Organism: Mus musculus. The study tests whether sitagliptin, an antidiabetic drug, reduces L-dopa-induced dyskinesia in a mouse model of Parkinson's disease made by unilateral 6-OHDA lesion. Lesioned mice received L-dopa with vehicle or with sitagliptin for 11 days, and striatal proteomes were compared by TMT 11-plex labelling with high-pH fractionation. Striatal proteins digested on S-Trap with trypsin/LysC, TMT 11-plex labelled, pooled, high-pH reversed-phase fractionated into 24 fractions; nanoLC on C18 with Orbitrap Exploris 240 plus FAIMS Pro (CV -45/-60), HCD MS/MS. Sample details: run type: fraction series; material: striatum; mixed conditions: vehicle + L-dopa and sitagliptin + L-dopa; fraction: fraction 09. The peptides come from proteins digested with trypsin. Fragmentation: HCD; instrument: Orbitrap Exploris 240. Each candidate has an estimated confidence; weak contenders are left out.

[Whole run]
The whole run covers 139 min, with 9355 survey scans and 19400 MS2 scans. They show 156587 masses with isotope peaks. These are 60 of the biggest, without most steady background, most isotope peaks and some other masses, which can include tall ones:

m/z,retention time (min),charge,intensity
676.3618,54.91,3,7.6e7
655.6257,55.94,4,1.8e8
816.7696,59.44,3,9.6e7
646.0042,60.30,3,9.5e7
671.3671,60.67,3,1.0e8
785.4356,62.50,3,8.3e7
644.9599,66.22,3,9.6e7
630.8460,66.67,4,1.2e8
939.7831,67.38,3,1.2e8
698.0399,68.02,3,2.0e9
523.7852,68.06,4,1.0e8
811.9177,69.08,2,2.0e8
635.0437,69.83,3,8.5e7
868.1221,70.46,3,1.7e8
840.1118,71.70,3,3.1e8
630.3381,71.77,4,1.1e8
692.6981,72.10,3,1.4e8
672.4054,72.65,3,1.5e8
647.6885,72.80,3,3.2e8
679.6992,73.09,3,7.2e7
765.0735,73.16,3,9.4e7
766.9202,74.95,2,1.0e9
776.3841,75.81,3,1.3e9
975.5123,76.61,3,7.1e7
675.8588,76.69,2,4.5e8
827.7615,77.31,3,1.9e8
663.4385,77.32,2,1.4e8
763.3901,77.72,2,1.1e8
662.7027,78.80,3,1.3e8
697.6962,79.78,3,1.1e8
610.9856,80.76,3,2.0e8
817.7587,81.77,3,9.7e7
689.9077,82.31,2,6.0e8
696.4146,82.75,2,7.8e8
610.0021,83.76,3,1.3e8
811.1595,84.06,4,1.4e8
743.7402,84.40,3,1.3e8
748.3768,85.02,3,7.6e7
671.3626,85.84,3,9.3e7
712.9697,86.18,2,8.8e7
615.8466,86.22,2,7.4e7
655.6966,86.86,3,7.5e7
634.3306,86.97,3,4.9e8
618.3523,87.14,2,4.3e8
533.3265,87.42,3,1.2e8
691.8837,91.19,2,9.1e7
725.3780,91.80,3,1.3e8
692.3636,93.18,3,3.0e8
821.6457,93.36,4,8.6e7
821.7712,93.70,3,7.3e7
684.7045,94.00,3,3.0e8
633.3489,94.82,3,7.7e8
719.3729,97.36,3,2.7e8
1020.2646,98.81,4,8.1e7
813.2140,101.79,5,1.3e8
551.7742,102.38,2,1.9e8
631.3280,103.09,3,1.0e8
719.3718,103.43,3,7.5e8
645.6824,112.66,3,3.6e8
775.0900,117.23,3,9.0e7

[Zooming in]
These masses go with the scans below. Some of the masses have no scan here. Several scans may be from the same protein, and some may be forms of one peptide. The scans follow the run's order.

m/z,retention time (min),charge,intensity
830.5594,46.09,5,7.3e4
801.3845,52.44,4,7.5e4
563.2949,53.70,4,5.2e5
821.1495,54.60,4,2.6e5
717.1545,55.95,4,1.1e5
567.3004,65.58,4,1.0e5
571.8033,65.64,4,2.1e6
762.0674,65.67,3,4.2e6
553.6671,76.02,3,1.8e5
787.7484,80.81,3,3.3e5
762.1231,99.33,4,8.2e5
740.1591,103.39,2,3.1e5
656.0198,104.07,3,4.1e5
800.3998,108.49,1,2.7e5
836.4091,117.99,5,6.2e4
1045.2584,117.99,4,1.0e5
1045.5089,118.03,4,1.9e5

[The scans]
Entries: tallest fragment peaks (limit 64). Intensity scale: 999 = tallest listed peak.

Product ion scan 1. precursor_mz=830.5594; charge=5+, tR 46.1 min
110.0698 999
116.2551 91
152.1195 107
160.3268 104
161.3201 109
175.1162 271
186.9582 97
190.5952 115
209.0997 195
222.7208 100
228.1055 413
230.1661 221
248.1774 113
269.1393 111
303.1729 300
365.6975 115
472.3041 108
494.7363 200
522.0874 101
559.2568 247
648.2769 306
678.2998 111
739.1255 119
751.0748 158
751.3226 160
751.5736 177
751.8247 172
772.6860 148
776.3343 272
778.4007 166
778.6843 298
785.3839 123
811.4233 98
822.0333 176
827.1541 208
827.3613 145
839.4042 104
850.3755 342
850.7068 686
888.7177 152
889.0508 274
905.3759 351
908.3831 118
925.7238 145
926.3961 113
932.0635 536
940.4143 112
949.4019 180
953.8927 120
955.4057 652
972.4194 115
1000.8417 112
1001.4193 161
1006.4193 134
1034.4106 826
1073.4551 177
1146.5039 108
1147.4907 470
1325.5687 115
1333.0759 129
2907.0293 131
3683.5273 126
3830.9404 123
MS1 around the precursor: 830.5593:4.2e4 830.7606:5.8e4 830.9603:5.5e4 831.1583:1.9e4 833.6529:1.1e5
ID: (+229.16)-C(+57.02)EEQEELHAEDSEGLTTQWREEDEEEAAREQR as its M+1 isotope
Confidence: high, 85%
Alternative assignments: none close
From: Lymphocyte-specific protein 1 (Lsp1, P19973)
Identified fragments:
110.0698 999 immonium H
116.2551 91 ?
152.1195 107 ?
160.3268 104 ?
161.3201 109 ?
175.1162 271 y1
186.9582 97 ?
190.5952 115 ?
209.0997 195 internal HA
222.7208 100 ?
228.1055 413 ?
230.1661 221 tag ion
248.1774 113 ?
269.1393 111 ?
303.1729 300 y2
365.6975 115 y6++
472.3041 108 ?
494.7363 200 y8++
522.0874 101 ?
559.2568 247 y9++
648.2769 306 b3
678.2998 111 b9++
739.1255 119 ?
751.0748 158 ?
751.3226 160 ?
751.5736 177 ?
751.8247 172 ?
772.6860 148 ?
776.3343 272 b4
778.4007 166 ?
778.6843 298 ?
785.3839 123 ?
811.4233 98 ?
822.0333 176 ?
827.1541 208 ?
827.3613 145 ?
839.4042 104 ?
850.3755 342 y21+++
850.7068 686 y21+++ isotope
888.7177 152 y22+++
889.0508 274 y22+++ isotope
905.3759 351 b5
908.3831 118 ?
925.7238 145 ?
926.3961 113 ?
932.0635 536 ?
940.4143 112 ?
949.4019 180 ?
953.8927 120 ?
955.4057 652 y24+++
972.4194 115 y15-NH3++
1000.8417 112 ?
1001.4193 161 ?
1006.4193 134 a6
1034.4106 826 b6
1073.4551 177 y17-NH3++
1146.5039 108 ?
1147.4907 470 b7
1325.5687 115 ?
1333.0759 129 ?
2907.0293 131 ?
3683.5273 126 ?
3830.9404 123 ?

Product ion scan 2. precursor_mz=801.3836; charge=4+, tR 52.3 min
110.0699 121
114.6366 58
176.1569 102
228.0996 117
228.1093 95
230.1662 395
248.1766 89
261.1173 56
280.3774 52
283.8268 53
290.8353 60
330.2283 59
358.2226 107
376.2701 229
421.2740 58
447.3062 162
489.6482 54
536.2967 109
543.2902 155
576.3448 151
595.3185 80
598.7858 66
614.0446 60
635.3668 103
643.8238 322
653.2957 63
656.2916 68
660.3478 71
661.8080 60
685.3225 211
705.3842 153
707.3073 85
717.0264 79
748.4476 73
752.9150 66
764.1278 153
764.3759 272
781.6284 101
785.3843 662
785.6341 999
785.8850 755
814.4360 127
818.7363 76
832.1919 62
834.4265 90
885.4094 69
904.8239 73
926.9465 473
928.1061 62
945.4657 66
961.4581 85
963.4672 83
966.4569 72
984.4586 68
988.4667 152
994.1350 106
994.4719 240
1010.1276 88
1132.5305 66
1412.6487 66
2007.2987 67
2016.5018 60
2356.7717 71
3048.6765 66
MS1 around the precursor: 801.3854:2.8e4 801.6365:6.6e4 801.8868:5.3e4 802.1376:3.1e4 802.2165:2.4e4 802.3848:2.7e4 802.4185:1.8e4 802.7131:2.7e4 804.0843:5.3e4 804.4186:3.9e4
ID: (+229.16)-QM(+15.99)EDEK(+229.16)N(+0.98)SFREQLEEEEEAK(+229.16)
Confidence: high, 85%
Alternative assignments: none close
From: Myosin-9 (Myh9, Q8VDD5)
Identified fragments:
110.0699 121 ?
114.6366 58 ?
176.1569 102 ?
228.0996 117 ?
228.1093 95 ?
230.1662 395 tag ion
248.1766 89 ?
261.1173 56 ?
280.3774 52 ?
283.8268 53 ?
290.8353 60 ?
330.2283 59 a1
358.2226 107 b1
376.2701 229 y1
421.2740 58 ?
447.3062 162 y2
489.6482 54 ?
536.2967 109 ?
543.2902 155 ?
576.3448 151 y3
595.3185 80 ?
598.7858 66 ?
614.0446 60 ?
635.3668 103 ?
643.8238 322 ?
653.2957 63 ?
656.2916 68 ?
660.3478 71 ?
661.8080 60 ?
685.3225 211 b4-CH4SO
705.3842 153 y4
707.3073 85 ?
717.0264 79 ?
748.4476 73 ?
752.9150 66 ?
764.1278 153 ?
764.3759 272 ?
781.6284 101 ?
785.3843 662 precursor-CH4SO++++
785.6341 999 precursor-CH4SO++++ isotope
785.8850 755 precursor-CH4SO++++ 2nd isotope
814.4360 127 ?
818.7363 76 y16+++
832.1919 62 ?
834.4265 90 y5
885.4094 69 ?
904.8239 73 ?
926.9465 473 y13++
928.1061 62 ?
945.4657 66 y6-H2O
961.4581 85 ?
963.4672 83 y6
966.4569 72 ?
984.4586 68 y14++
988.4667 152 ?
994.1350 106 ?
994.4719 240 ?
1010.1276 88 ?
1132.5305 66 ?
1412.6487 66 ?
2007.2987 67 ?
2016.5018 60 ?
2356.7717 71 ?
3048.6765 66 ?

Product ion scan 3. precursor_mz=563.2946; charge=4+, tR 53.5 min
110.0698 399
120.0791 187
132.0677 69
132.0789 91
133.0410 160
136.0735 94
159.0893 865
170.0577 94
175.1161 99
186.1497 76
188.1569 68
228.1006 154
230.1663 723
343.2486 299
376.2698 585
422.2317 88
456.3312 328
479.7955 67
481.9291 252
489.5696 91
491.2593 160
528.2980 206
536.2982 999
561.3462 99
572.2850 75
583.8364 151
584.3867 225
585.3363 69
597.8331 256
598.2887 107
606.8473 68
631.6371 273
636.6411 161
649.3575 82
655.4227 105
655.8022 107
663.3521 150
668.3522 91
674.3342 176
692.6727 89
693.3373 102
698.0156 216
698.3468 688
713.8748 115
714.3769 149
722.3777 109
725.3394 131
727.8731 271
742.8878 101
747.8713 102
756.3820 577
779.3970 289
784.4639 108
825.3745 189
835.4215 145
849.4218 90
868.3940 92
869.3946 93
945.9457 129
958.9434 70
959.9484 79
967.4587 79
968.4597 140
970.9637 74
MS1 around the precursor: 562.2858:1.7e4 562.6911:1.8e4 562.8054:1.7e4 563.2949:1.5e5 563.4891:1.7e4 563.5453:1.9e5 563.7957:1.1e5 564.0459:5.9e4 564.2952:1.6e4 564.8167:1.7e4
ID: (+229.16)-LLQAERDRMEGWC(+57.02)K(+229.16)
Confidence: very high, 99%
Alternative assignments: none close
From: Disks large-associated protein 1 (Dlgap1, Q9D415)
Identified fragments:
110.0698 399 ?
120.0791 187 ?
132.0677 69 ?
132.0789 91 ?
133.0410 160 immonium C(cam)
136.0735 94 ?
159.0893 865 immonium W
170.0577 94 ?
175.1161 99 ?
186.1497 76 ?
188.1569 68 ?
228.1006 154 ?
230.1663 723 tag ion
343.2486 299 b1
376.2698 585 y1
422.2317 88 ?
456.3312 328 b2
479.7955 67 ?
481.9291 252 ?
489.5696 91 y9+++
491.2593 160 b10+++
528.2980 206 b7++
536.2982 999 y2
561.3462 99 ?
572.2850 75 ?
583.8364 151 ?
584.3867 225 b3
585.3363 69 ?
597.8331 256 b8-NH3++
598.2887 107 y7++
606.8473 68 ?
631.6371 273 ?
636.6411 161 y13+++
649.3575 82 ?
655.4227 105 b4
655.8022 107 y8++
663.3521 150 b9-NH3++
668.3522 91 ?
674.3342 176 ?
692.6727 89 ?
693.3373 102 ?
698.0156 216 ?
698.3468 688 ?
713.8748 115 ?
714.3769 149 ?
722.3777 109 y3
725.3394 131 y9-NH3++
727.8731 271 b10-NH3++
742.8878 101 ?
747.8713 102 ?
756.3820 577 b11-NH3++
779.3970 289 y4
784.4639 108 b5
825.3745 189 y11-NH3++
835.4215 145 ?
849.4218 90 b12-NH3++
868.3940 92 ?
869.3946 93 ?
945.9457 129 y13-NH3++
958.9434 70 ?
959.9484 79 ?
967.4587 79 ?
968.4597 140 ?
970.9637 74 ?

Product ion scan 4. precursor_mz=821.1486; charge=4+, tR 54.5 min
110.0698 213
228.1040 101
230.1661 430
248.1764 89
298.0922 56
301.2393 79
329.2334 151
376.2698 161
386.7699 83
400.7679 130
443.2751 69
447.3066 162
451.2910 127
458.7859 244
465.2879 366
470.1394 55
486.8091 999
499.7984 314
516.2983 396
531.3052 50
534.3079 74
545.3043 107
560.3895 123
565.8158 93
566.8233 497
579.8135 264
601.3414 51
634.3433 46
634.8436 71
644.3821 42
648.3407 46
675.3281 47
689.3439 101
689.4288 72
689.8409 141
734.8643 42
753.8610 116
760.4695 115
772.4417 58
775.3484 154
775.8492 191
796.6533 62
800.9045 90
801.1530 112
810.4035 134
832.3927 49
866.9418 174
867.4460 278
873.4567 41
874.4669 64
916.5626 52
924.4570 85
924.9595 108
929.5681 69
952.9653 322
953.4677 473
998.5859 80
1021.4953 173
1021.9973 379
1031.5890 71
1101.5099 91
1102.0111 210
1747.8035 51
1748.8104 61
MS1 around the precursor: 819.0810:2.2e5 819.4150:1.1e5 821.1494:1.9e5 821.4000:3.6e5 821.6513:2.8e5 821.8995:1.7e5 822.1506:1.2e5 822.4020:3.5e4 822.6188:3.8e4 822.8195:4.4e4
ID: (+229.16)-VNK(+229.16)EC(+47.98)C(+57.02)HGDLLEC(+57.02)ADDRAELAK(+229.16)
Confidence: high, 90%
Alternative assignments: none close
From: Albumin (Alb, P07724)
Identified fragments:
110.0698 213 immonium H
228.1040 101 ?
230.1661 430 tag ion
248.1764 89 ?
298.0922 56 ?
301.2393 79 a1
329.2334 151 b1
376.2698 161 y1
386.7699 83 ?
400.7679 130 b3++
443.2751 69 b2
447.3066 162 y2
451.2910 127 ?
458.7859 244 y6++
465.2879 366 b4++
470.1394 55 internal C(+57.02)HGD
486.8091 999 ?
499.7984 314 ?
516.2983 396 y7++
531.3052 50 ?
534.3079 74 ?
545.3043 107 ?
560.3895 123 y3
565.8158 93 ?
566.8233 497 ?
579.8135 264 ?
601.3414 51 internal NK(+229.16)E
634.3433 46 ?
634.8436 71 ?
644.3821 42 ?
648.3407 46 ?
675.3281 47 ?
689.3439 101 y10++
689.4288 72 y4
689.8409 141 y10++ isotope
734.8643 42 ?
753.8610 116 y11++
760.4695 115 y5
772.4417 58 ?
775.3484 154 b9++
775.8492 191 b9++ isotope
796.6533 62 ?
800.9045 90 ?
801.1530 112 ?
810.4035 134 y12++
832.3927 49 ?
866.9418 174 y13++
867.4460 278 y13++ isotope
873.4567 41 ?
874.4669 64 ?
916.5626 52 y6
924.4570 85 y14++
924.9595 108 y14++ isotope
929.5681 69 b4
952.9653 322 ?
953.4677 473 ?
998.5859 80 ?
1021.4953 173 y16++
1021.9973 379 y16++ isotope
1031.5890 71 y7
1101.5099 91 y17++
1102.0111 210 y17++ isotope
1747.8035 51 ?
1748.8104 61 ?

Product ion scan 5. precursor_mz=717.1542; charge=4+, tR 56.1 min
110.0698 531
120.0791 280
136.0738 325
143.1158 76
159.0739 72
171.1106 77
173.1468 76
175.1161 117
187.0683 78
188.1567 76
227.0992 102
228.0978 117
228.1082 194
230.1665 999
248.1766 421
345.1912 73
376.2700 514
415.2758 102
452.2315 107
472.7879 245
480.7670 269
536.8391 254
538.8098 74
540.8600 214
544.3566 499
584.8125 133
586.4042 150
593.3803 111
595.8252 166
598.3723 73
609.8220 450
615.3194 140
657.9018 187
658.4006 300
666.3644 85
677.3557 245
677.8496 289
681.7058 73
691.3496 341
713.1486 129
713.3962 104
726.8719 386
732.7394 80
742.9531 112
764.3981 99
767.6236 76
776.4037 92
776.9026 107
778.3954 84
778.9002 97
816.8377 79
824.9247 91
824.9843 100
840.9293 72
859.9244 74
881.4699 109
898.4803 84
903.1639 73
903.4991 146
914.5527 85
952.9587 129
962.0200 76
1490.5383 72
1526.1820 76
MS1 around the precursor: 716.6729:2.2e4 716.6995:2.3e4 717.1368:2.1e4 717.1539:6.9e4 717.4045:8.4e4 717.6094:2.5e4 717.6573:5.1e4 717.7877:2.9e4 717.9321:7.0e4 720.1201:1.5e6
ID: (+229.16)-K(+229.16)LEN(+0.98)C(+57.02)NYAVELGK(+229.16)NPAK(+229.16)
Confidence: high, 90%
Alternative assignments: (+229.16)-K(+229.16)LENC(+57.02)N(+0.98)YAVELGK(+229.16)NPAK(+229.16) (very low, 5%)
From: Plastin-3 (Pls3, Q99K51)
Identified fragments (best match):
110.0698 531 ?
120.0791 280 ?
136.0738 325 immonium Y
143.1158 76 ?
159.0739 72 ?
171.1106 77 ?
173.1468 76 ?
175.1161 117 ?
187.0683 78 ?
188.1567 76 ?
227.0992 102 ?
228.0978 117 ?
228.1082 194 ?
230.1665 999 tag ion
248.1766 421 ?
345.1912 73 ?
376.2700 514 y1
415.2758 102 b3++
452.2315 107 ?
472.7879 245 b4++
480.7670 269 ?
536.8391 254 y6++
538.8098 74 ?
540.8600 214 ?
544.3566 499 y3
584.8125 133 ?
586.4042 150 ?
593.3803 111 y7++
595.8252 166 ?
598.3723 73 ?
609.8220 450 b6++
615.3194 140 ?
657.9018 187 y8++
658.4006 300 y4
666.3644 85 ?
677.3557 245 ?
677.8496 289 ?
681.7058 73 ?
691.3496 341 b7++
713.1486 129 ?
713.3962 104 ?
726.8719 386 b8++
732.7394 80 ?
742.9531 112 y10++
764.3981 99 ?
767.6236 76 ?
776.4037 92 b9++
776.9026 107 b9++ isotope
778.3954 84 ?
778.9002 97 ?
816.8377 79 ?
824.9247 91 ?
824.9843 100 ?
840.9293 72 b10++
859.9244 74 ?
881.4699 109 ?
898.4803 84 ?
903.1639 73 ?
903.4991 146 ?
914.5527 85 ?
952.9587 129 ?
962.0200 76 ?
1490.5383 72 ?
1526.1820 76 ?

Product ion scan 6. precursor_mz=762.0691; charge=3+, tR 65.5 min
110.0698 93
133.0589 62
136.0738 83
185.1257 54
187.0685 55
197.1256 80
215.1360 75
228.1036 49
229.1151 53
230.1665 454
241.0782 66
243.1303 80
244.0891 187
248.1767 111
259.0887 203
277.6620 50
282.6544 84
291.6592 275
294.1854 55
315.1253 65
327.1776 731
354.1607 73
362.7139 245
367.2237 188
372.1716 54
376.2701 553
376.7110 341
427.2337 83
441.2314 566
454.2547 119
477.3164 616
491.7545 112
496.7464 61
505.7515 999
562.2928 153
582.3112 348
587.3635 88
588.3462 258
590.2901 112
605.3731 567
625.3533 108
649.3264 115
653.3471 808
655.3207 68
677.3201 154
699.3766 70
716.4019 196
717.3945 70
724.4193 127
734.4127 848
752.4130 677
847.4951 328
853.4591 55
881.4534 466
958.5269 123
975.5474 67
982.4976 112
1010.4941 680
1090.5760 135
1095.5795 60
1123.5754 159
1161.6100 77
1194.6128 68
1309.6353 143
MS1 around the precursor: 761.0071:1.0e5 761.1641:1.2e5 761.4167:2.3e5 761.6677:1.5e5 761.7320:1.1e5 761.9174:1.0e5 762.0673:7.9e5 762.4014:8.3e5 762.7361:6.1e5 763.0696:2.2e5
ID: (+229.16)-HSQAVEELADQLEQTK(+229.16)
Confidence: very high, 99%
Alternative assignments: none close
From: Myosin-9 (Myh9, Q8VDD5)
Identified fragments:
110.0698 93 immonium H
133.0589 62 ?
136.0738 83 ?
185.1257 54 internal LA
187.0685 55 internal AD
197.1256 80 ?
215.1360 75 internal EL-CO
228.1036 49 ?
229.1151 53 internal VE
230.1665 454 tag ion
241.0782 66 internal EE-H2O
243.1303 80 internal EL
244.0891 187 internal DQ
248.1767 111 ?
259.0887 203 internal EE
277.6620 50 ?
282.6544 84 b3-H2O++
291.6592 275 b3++
294.1854 55 y3-H2O++
315.1253 65 internal ADQ
327.1776 731 b4++
354.1607 73 internal EEL-H2O
362.7139 245 ?
367.2237 188 b1
372.1716 54 internal EEL
376.2701 553 y1
376.7110 341 b5++
427.2337 83 ?
441.2314 566 b6++
454.2547 119 b2
477.3164 616 y2
491.7545 112 ?
496.7464 61 b7-H2O++
505.7515 999 b7++
562.2928 153 b8++
582.3112 348 b3
587.3635 88 y3-H2O
588.3462 258 y3-NH3
590.2901 112 ?
605.3731 567 y3
625.3533 108 a4
649.3264 115 ?
653.3471 808 b4
655.3207 68 b10++
677.3201 154 ?
699.3766 70 ?
716.4019 196 y4-H2O
717.3945 70 y4-NH3
724.4193 127 a5
734.4127 848 y4
752.4130 677 b5
847.4951 328 y5
853.4591 55 a6
881.4534 466 b6
958.5269 123 y6-NH3
975.5474 67 y6
982.4976 112 a7
1010.4941 680 b7
1090.5760 135 y7
1095.5795 60 a8
1123.5754 159 b8
1161.6100 77 y8
1194.6128 68 b9
1309.6353 143 b10

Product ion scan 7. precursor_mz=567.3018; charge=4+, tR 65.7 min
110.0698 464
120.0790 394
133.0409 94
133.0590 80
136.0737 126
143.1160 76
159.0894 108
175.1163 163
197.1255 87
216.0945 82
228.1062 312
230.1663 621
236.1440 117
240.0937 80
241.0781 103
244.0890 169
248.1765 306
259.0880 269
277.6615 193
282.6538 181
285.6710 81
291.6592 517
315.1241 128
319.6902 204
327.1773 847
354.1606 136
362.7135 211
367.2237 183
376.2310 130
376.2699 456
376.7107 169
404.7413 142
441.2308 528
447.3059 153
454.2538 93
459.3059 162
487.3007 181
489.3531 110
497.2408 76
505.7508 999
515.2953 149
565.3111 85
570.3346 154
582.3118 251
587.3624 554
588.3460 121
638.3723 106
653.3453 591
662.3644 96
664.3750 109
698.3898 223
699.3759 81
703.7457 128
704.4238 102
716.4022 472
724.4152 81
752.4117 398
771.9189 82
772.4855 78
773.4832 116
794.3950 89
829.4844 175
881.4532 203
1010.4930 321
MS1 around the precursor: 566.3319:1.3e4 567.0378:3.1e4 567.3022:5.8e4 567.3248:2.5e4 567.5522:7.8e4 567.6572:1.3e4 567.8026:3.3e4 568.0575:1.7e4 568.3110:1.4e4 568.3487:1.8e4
Against scan 6, this peptide measures about 18.01 Da lighter. Recurring here: scan 6's b4++, b5, b5++, b6, b6++, b7, b7++ and y1. Shifted by that mass: scan 6's y2 to 459.3059, y3 to 587.3624, y4 to 716.4022, y5 to 829.4844.
ID: (+229.16)-HSQAVEELADQLEQT(-18.01)K(+229.16)
Confidence: high, 90%
Alternative assignments: none close
From: Myosin-9 (Myh9, Q8VDD5)
Identified fragments:
110.0698 464 immonium H
120.0790 394 ?
133.0409 94 ?
133.0590 80 ?
136.0737 126 ?
143.1160 76 ?
159.0894 108 ?
175.1163 163 ?
197.1255 87 ?
216.0945 82 internal SQ
228.1062 312 ?
230.1663 621 tag ion
236.1440 117 ?
240.0937 80 ?
241.0781 103 internal EE-H2O
244.0890 169 internal DQ
248.1765 306 ?
259.0880 269 internal EE
277.6615 193 ?
282.6538 181 b3-H2O++
285.6710 81 y3-NH3++
291.6592 517 b3++
315.1241 128 internal ADQ
319.6902 204 ?
327.1773 847 b4++
354.1606 136 ?
362.7135 211 ?
367.2237 183 b1
376.2310 130 ?
376.2699 456 y1
376.7107 169 b5++
404.7413 142 ?
441.2308 528 b6++
447.3059 153 ?
454.2538 93 b2
459.3059 162 y2
487.3007 181 ?
489.3531 110 ?
497.2408 76 b7-NH3++
505.7508 999 b7++
515.2953 149 ?
565.3111 85 ?
570.3346 154 y3-NH3
582.3118 251 b3
587.3624 554 y3
588.3460 121 ?
638.3723 106 ?
653.3453 591 b4
662.3644 96 ?
664.3750 109 ?
698.3898 223 y4-H2O
699.3759 81 y4-NH3
703.7457 128 ?
704.4238 102 ?
716.4022 472 y4
724.4152 81 a5
752.4117 398 b5
771.9189 82 ?
772.4855 78 ?
773.4832 116 ?
794.3950 89 ?
829.4844 175 y5
881.4532 203 b6
1010.4930 321 b7

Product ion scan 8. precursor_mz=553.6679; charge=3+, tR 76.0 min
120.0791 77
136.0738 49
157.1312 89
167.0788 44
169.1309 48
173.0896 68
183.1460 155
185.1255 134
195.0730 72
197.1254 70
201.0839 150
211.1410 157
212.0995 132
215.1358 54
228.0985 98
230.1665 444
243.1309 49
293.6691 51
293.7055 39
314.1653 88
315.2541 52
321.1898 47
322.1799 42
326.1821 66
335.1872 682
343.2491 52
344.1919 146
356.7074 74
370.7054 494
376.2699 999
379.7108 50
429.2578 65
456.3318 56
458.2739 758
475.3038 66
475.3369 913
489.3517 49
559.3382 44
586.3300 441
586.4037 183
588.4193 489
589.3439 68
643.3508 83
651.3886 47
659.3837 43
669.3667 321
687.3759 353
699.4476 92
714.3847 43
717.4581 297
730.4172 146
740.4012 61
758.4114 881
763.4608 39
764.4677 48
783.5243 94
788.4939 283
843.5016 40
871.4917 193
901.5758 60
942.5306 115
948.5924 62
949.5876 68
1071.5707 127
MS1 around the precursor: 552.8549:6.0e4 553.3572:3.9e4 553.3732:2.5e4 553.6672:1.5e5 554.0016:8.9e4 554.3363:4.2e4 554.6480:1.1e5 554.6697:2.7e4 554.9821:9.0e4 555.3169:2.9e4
ID: (+229.16)-K(+100.02)QTALAELVK(+229.16)
Confidence: high, 90%
Alternative assignments: none close
From: Albumin (Alb, P07724)
Identified fragments:
120.0791 77 ?
136.0738 49 ?
157.1312 89 internal AL-CO
167.0788 44 ?
169.1309 48 ?
173.0896 68 internal TA
183.1460 155 ?
185.1255 134 internal AL
195.0730 72 ?
197.1254 70 ?
201.0839 150 internal AE
211.1410 157 ?
212.0995 132 ?
215.1358 54 internal EL-CO
228.0985 98 ?
230.1665 444 tag ion
243.1309 49 internal EL
293.6691 51 b2++
293.7055 39 ?
314.1653 88 internal LAE
315.2541 52 ?
321.1898 47 ?
322.1799 42 ?
326.1821 66 ?
335.1872 682 b3-H2O++
343.2491 52 ?
344.1919 146 b3++
356.7074 74 ?
370.7054 494 b4-H2O++
376.2699 999 y1
379.7108 50 b4++
429.2578 65 ?
456.3318 56 ?
458.2739 758 b1
475.3038 66 ?
475.3369 913 y2
489.3517 49 ?
559.3382 44 ?
586.3300 441 b2
586.4037 183 ?
588.4193 489 y3
589.3439 68 ?
643.3508 83 ?
651.3886 47 ?
659.3837 43 a3
669.3667 321 b3-H2O
687.3759 353 b3
699.4476 92 y4-H2O
714.3847 43 ?
717.4581 297 y4
730.4172 146 a4
740.4012 61 b4-H2O
758.4114 881 b4
763.4608 39 ?
764.4677 48 ?
783.5243 94 ?
788.4939 283 y5
843.5016 40 a5
871.4917 193 b5
901.5758 60 y6
942.5306 115 b6
948.5924 62 ?
949.5876 68 ?
1071.5707 127 b7

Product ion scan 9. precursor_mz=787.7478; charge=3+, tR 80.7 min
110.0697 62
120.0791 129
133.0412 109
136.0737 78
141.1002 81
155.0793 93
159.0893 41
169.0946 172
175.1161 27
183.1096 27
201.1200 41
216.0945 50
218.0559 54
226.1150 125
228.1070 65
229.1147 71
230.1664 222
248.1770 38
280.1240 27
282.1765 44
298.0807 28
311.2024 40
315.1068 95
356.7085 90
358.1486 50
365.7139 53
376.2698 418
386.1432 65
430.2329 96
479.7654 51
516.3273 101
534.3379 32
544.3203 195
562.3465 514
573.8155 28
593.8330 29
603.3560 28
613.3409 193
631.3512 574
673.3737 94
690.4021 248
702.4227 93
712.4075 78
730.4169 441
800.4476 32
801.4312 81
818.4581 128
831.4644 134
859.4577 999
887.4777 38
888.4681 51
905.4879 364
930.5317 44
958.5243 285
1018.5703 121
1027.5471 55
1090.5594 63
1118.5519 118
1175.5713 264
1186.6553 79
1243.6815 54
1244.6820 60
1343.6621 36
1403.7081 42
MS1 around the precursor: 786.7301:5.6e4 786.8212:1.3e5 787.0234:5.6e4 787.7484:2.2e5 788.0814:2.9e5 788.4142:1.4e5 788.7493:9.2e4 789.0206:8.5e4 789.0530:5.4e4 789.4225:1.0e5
ID: (+229.16)-SGGLSVEVC(+57.02)GPALSQQWK(+229.16)
Confidence: very high, 99%
Alternative assignments: none close
From: Polypeptide N-acetylgalactosaminyltransferase 2 (Galnt2, Q6PB93)
Identified fragments:
110.0697 62 ?
120.0791 129 ?
133.0412 109 immonium C(cam)
136.0737 78 ?
141.1002 81 internal PA-CO
155.0793 93 internal GP
159.0893 41 immonium W
169.0946 172 internal PA
175.1161 27 ?
183.1096 27 internal LS-H2O
201.1200 41 internal LS
216.0945 50 internal SQ
218.0559 54 internal C(+57.02)G
226.1150 125 internal GPA
228.1070 65 ?
229.1147 71 internal VE
230.1664 222 tag ion
248.1770 38 ?
280.1240 27 ?
282.1765 44 internal PAL
298.0807 28 ?
311.2024 40 ?
315.1068 95 internal C(+57.02)GP
356.7085 90 ?
358.1486 50 ?
365.7139 53 ?
376.2698 418 y1
386.1432 65 internal C(+57.02)GPA
430.2329 96 ?
479.7654 51 ?
516.3273 101 a4
534.3379 32 ?
544.3203 195 b4
562.3465 514 y2
573.8155 28 ?
593.8330 29 y8++
603.3560 28 a5
613.3409 193 b5-H2O
631.3512 574 b5
673.3737 94 y3-NH3
690.4021 248 y3
702.4227 93 a6
712.4075 78 b6-H2O
730.4169 441 b6
800.4476 32 y4-H2O
801.4312 81 y4-NH3
818.4581 128 y4
831.4644 134 a7
859.4577 999 b7
887.4777 38 y5-H2O
888.4681 51 y5-NH3
905.4879 364 y5
930.5317 44 a8
958.5243 285 b8
1018.5703 121 y6
1027.5471 55 ?
1090.5594 63 a9
1118.5519 118 b9
1175.5713 264 b10
1186.6553 79 y8
1243.6815 54 y9
1244.6820 60 y9 isotope
1343.6621 36 b12
1403.7081 42 y10

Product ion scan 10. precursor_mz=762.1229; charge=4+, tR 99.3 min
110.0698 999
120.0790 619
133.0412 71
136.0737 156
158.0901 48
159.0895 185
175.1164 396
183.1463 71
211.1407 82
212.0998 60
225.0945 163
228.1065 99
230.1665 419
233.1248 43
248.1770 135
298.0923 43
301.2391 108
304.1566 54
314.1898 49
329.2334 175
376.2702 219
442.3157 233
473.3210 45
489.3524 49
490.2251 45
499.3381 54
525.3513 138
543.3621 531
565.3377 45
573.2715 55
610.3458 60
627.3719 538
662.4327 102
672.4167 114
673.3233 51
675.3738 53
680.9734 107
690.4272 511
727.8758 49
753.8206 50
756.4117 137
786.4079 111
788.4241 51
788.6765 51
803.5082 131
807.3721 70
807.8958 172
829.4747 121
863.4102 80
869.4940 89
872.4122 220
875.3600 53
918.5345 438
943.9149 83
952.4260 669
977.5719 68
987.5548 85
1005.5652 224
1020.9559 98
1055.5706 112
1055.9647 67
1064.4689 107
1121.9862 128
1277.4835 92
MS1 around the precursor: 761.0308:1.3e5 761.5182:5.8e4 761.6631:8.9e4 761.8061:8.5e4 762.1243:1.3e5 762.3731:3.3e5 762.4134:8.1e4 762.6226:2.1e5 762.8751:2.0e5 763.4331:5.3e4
ID: (+229.16)-VLTFLDSHC(+57.02)EC(+57.02)NERWLEPLLER
Confidence: very high, 99%
Alternative assignments: none close
From: Polypeptide N-acetylgalactosaminyltransferase 2 (Galnt2, Q6PB93)
Identified fragments:
110.0698 999 immonium H
120.0790 619 immonium F
133.0412 71 immonium C(cam)
136.0737 156 ?
158.0901 48 y1-NH3
159.0895 185 immonium W
175.1164 396 y1
183.1463 71 internal PL-CO
211.1407 82 internal PL
212.0998 60 ?
225.0945 163 internal SH
228.1065 99 ?
230.1665 419 tag ion
233.1248 43 ?
248.1770 135 ?
298.0923 43 internal HC(+57.02)
301.2391 108 a1
304.1566 54 y2
314.1898 49 y5++
329.2334 175 b1
376.2702 219 ?
442.3157 233 b2
473.3210 45 ?
489.3524 49 ?
490.2251 45 ?
499.3381 54 ?
525.3513 138 b3-H2O
543.3621 531 b3
565.3377 45 ?
573.2715 55 ?
610.3458 60 y5-NH3
627.3719 538 y5
662.4327 102 a4
672.4167 114 b4-H2O
673.3233 51 ?
675.3738 53 ?
680.9734 107 y15+++
690.4272 511 b4
727.8758 49 y11++
753.8206 50 ?
756.4117 137 y6
786.4079 111 ?
788.4241 51 ?
788.6765 51 ?
803.5082 131 b5
807.3721 70 ?
807.8958 172 y12++
829.4747 121 ?
863.4102 80 y13-H2O++
869.4940 89 y7
872.4122 220 y13++
875.3600 53 ?
918.5345 438 b6
943.9149 83 y14-NH3++
952.4260 669 y14++
977.5719 68 a7
987.5548 85 b7-H2O
1005.5652 224 b7
1020.9559 98 y15++
1055.5706 112 y8
1055.9647 67 y16-NH3++
1064.4689 107 y16++
1121.9862 128 y17++
1277.4835 92 ?

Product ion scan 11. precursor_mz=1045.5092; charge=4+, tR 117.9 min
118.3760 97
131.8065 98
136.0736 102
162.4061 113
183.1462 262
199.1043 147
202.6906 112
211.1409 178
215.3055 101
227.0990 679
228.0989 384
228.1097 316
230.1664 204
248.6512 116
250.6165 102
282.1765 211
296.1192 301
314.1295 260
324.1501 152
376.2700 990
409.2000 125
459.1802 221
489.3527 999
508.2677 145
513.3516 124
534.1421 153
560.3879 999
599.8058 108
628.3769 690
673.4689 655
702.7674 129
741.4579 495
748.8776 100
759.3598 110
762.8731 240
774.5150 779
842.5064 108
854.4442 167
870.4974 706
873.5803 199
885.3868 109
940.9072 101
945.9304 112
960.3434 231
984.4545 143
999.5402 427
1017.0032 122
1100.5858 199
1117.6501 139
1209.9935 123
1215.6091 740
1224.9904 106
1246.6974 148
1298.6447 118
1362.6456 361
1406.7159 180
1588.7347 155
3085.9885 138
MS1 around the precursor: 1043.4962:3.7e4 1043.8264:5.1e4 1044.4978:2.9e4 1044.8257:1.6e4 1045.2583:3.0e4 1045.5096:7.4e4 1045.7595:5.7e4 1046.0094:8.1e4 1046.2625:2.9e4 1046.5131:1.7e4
ID: (+229.16)-GILDLEETDM(+15.99)PEPLAPESYPESIC(+57.02)EEDVTLALK(+229.16) as its M+1 isotope
Confidence: very high, 99%
Alternative assignments: none close
From: FRY like transcription coactivator (Fryl, F8VQ05)
Identified fragments:
118.3760 97 ?
131.8065 98 ?
136.0736 102 immonium Y
162.4061 113 ?
183.1462 262 internal PL-CO
199.1043 147 internal PE-CO
202.6906 112 ?
211.1409 178 internal PL
215.3055 101 ?
227.0990 679 internal PE
228.0989 384 ?
228.1097 316 ?
230.1664 204 tag ion
248.6512 116 ?
250.6165 102 ?
282.1765 211 internal PLA
296.1192 301 internal PES-H2O
314.1295 260 internal PES
324.1501 152 internal PEP
376.2700 990 y1
409.2000 125 ?
459.1802 221 ?
489.3527 999 y2
508.2677 145 internal PEPLA
513.3516 124 b3
534.1421 153 internal C(+57.02)EED
560.3879 999 y3
599.8058 108 ?
628.3769 690 b4
673.4689 655 y4
702.7674 129 ?
741.4579 495 b5
748.8776 100 ?
759.3598 110 ?
762.8731 240 ?
774.5150 779 y5
842.5064 108 a6
854.4442 167 ?
870.4974 706 b6
873.5803 199 y6
885.3868 109 ?
940.9072 101 ?
945.9304 112 ?
960.3434 231 ?
984.4545 143 ?
999.5402 427 b7
1017.0032 122 ?
1100.5858 199 b8
1117.6501 139 y8
1209.9935 123 ?
1215.6091 740 b9
1224.9904 106 ?
1246.6974 148 y9
1298.6447 118 b10-CH4SO
1362.6456 361 b10
1406.7159 180 y10
1588.7347 155 b12
3085.9885 138 ?

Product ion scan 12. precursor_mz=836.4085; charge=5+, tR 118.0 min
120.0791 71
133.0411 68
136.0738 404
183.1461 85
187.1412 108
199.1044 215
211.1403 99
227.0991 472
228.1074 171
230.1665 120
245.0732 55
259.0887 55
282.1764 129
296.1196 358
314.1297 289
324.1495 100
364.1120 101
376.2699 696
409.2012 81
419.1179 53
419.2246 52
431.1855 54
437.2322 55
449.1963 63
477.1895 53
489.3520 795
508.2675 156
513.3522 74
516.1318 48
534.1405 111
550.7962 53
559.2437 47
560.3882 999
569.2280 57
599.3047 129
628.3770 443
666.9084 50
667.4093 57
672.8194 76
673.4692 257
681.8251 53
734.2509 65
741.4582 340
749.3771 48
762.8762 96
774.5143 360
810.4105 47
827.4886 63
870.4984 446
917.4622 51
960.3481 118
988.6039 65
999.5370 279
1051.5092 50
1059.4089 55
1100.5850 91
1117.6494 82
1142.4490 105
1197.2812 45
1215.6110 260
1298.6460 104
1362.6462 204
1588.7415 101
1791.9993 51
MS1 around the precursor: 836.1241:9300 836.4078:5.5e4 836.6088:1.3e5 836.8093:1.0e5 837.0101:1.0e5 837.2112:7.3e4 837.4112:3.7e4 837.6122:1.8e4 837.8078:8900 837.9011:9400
ID: (+229.16)-GILDLEETDM(+15.99)PEPLAPESYPESIC(+57.02)EEDVTLALK(+229.16)
Confidence: high, 90%
Alternative assignments: none close
From: FRY like transcription coactivator (Fryl, F8VQ05)
Identified fragments:
120.0791 71 ?
133.0411 68 immonium C(cam)
136.0738 404 immonium Y
183.1461 85 internal PL-CO
187.1412 108 ?
199.1044 215 internal PE-CO
211.1403 99 internal PL
227.0991 472 internal PE
228.1074 171 ?
230.1665 120 tag ion
245.0732 55 internal ED
259.0887 55 internal EE
282.1764 129 internal PLA
296.1196 358 internal PES-H2O
314.1297 289 internal PES
324.1495 100 internal PEP
364.1120 101 internal TDM(+15.99)
376.2699 696 y1
409.2012 81 ?
419.1179 53 internal C(+57.02)EE
419.2246 52 ?
431.1855 54 ?
437.2322 55 internal PEPL
449.1963 63 ?
477.1895 53 internal PESY
489.3520 795 y2
508.2675 156 internal PEPLA
513.3522 74 b3
516.1318 48 ?
534.1405 111 internal C(+57.02)EED
550.7962 53 ?
559.2437 47 ?
560.3882 999 y3
569.2280 57 ?
599.3047 129 ?
628.3770 443 b4
666.9084 50 ?
667.4093 57 ?
672.8194 76 ?
673.4692 257 y4
681.8251 53 ?
734.2509 65 ?
741.4582 340 b5
749.3771 48 ?
762.8762 96 ?
774.5143 360 y5
810.4105 47 ?
827.4886 63 ?
870.4984 446 b6
917.4622 51 ?
960.3481 118 ?
988.6039 65 y7
999.5370 279 b7
1051.5092 50 ?
1059.4089 55 ?
1100.5850 91 b8
1117.6494 82 y8
1142.4490 105 ?
1197.2812 45 ?
1215.6110 260 b9
1298.6460 104 b10-CH4SO
1362.6462 204 b10
1588.7415 101 b12
1791.9993 51 ?

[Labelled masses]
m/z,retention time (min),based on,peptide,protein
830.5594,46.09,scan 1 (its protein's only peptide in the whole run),(+229.16)-C(+57.02)EEQEELHAEDSEGLTTQWREEDEEEAAREQR as its M+1 isotope,Lsp1 (rests on one peptide)
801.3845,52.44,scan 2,(+229.16)-QM(+15.99)EDEK(+229.16)N(+0.98)SFREQLEEEEEAK(+229.16),Myh9
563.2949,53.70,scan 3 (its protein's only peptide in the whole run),(+229.16)-LLQAERDRMEGWC(+57.02)K(+229.16),Dlgap1 (rests on one peptide)
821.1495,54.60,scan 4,(+229.16)-VNK(+229.16)EC(+47.98)C(+57.02)HGDLLEC(+57.02)ADDRAELAK(+229.16),Alb
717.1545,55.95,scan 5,(+229.16)-K(+229.16)LEN(+0.98)C(+57.02)NYAVELGK(+229.16)NPAK(+229.16) (site uncertain),Pls3
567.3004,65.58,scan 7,(+229.16)-HSQAVEELADQLEQT(-18.01)K(+229.16),Myh9
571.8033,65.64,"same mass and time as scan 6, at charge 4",(+229.16)-HSQAVEELADQLEQTK(+229.16),Myh9
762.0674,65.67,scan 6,(+229.16)-HSQAVEELADQLEQTK(+229.16),Myh9
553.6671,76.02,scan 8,(+229.16)-K(+100.02)QTALAELVK(+229.16),Alb
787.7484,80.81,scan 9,(+229.16)-SGGLSVEVC(+57.02)GPALSQQWK(+229.16),Galnt2
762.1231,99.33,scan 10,(+229.16)-VLTFLDSHC(+57.02)EC(+57.02)NERWLEPLLER,Galnt2
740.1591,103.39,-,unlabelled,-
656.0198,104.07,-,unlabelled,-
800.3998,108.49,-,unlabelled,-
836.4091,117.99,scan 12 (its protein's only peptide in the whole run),(+229.16)-GILDLEETDM(+15.99)PEPLAPESYPESIC(+57.02)EEDVTLALK(+229.16),Fryl (rests on one peptide)
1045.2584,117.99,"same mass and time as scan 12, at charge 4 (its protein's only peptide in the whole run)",(+229.16)-GILDLEETDM(+15.99)PEPLAPESYPESIC(+57.02)EEDVTLALK(+229.16),Fryl (rests on one peptide)
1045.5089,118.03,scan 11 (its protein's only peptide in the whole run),(+229.16)-GILDLEETDM(+15.99)PEPLAPESYPESIC(+57.02)EEDVTLALK(+229.16) as its M+1 isotope,Fryl (rests on one peptide)

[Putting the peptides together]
- Scans 2, 6 and 7: 2 peptides of Myosin-9 (Myh9, Q8VDD5). These scans cover residues 1194-1209 and 1333-1352 of its 1960 residues.
- Scans 4 and 8: 2 peptides of Albumin (Alb, P07724). These scans cover residues 265-286 and 549-558 of its 608 residues.
- Scans 9 and 10: 2 peptides of Polypeptide N-acetylgalactosaminyltransferase 2 (Galnt2, Q6PB93). These scans cover residues 218-239 and 546-563 of its 570 residues.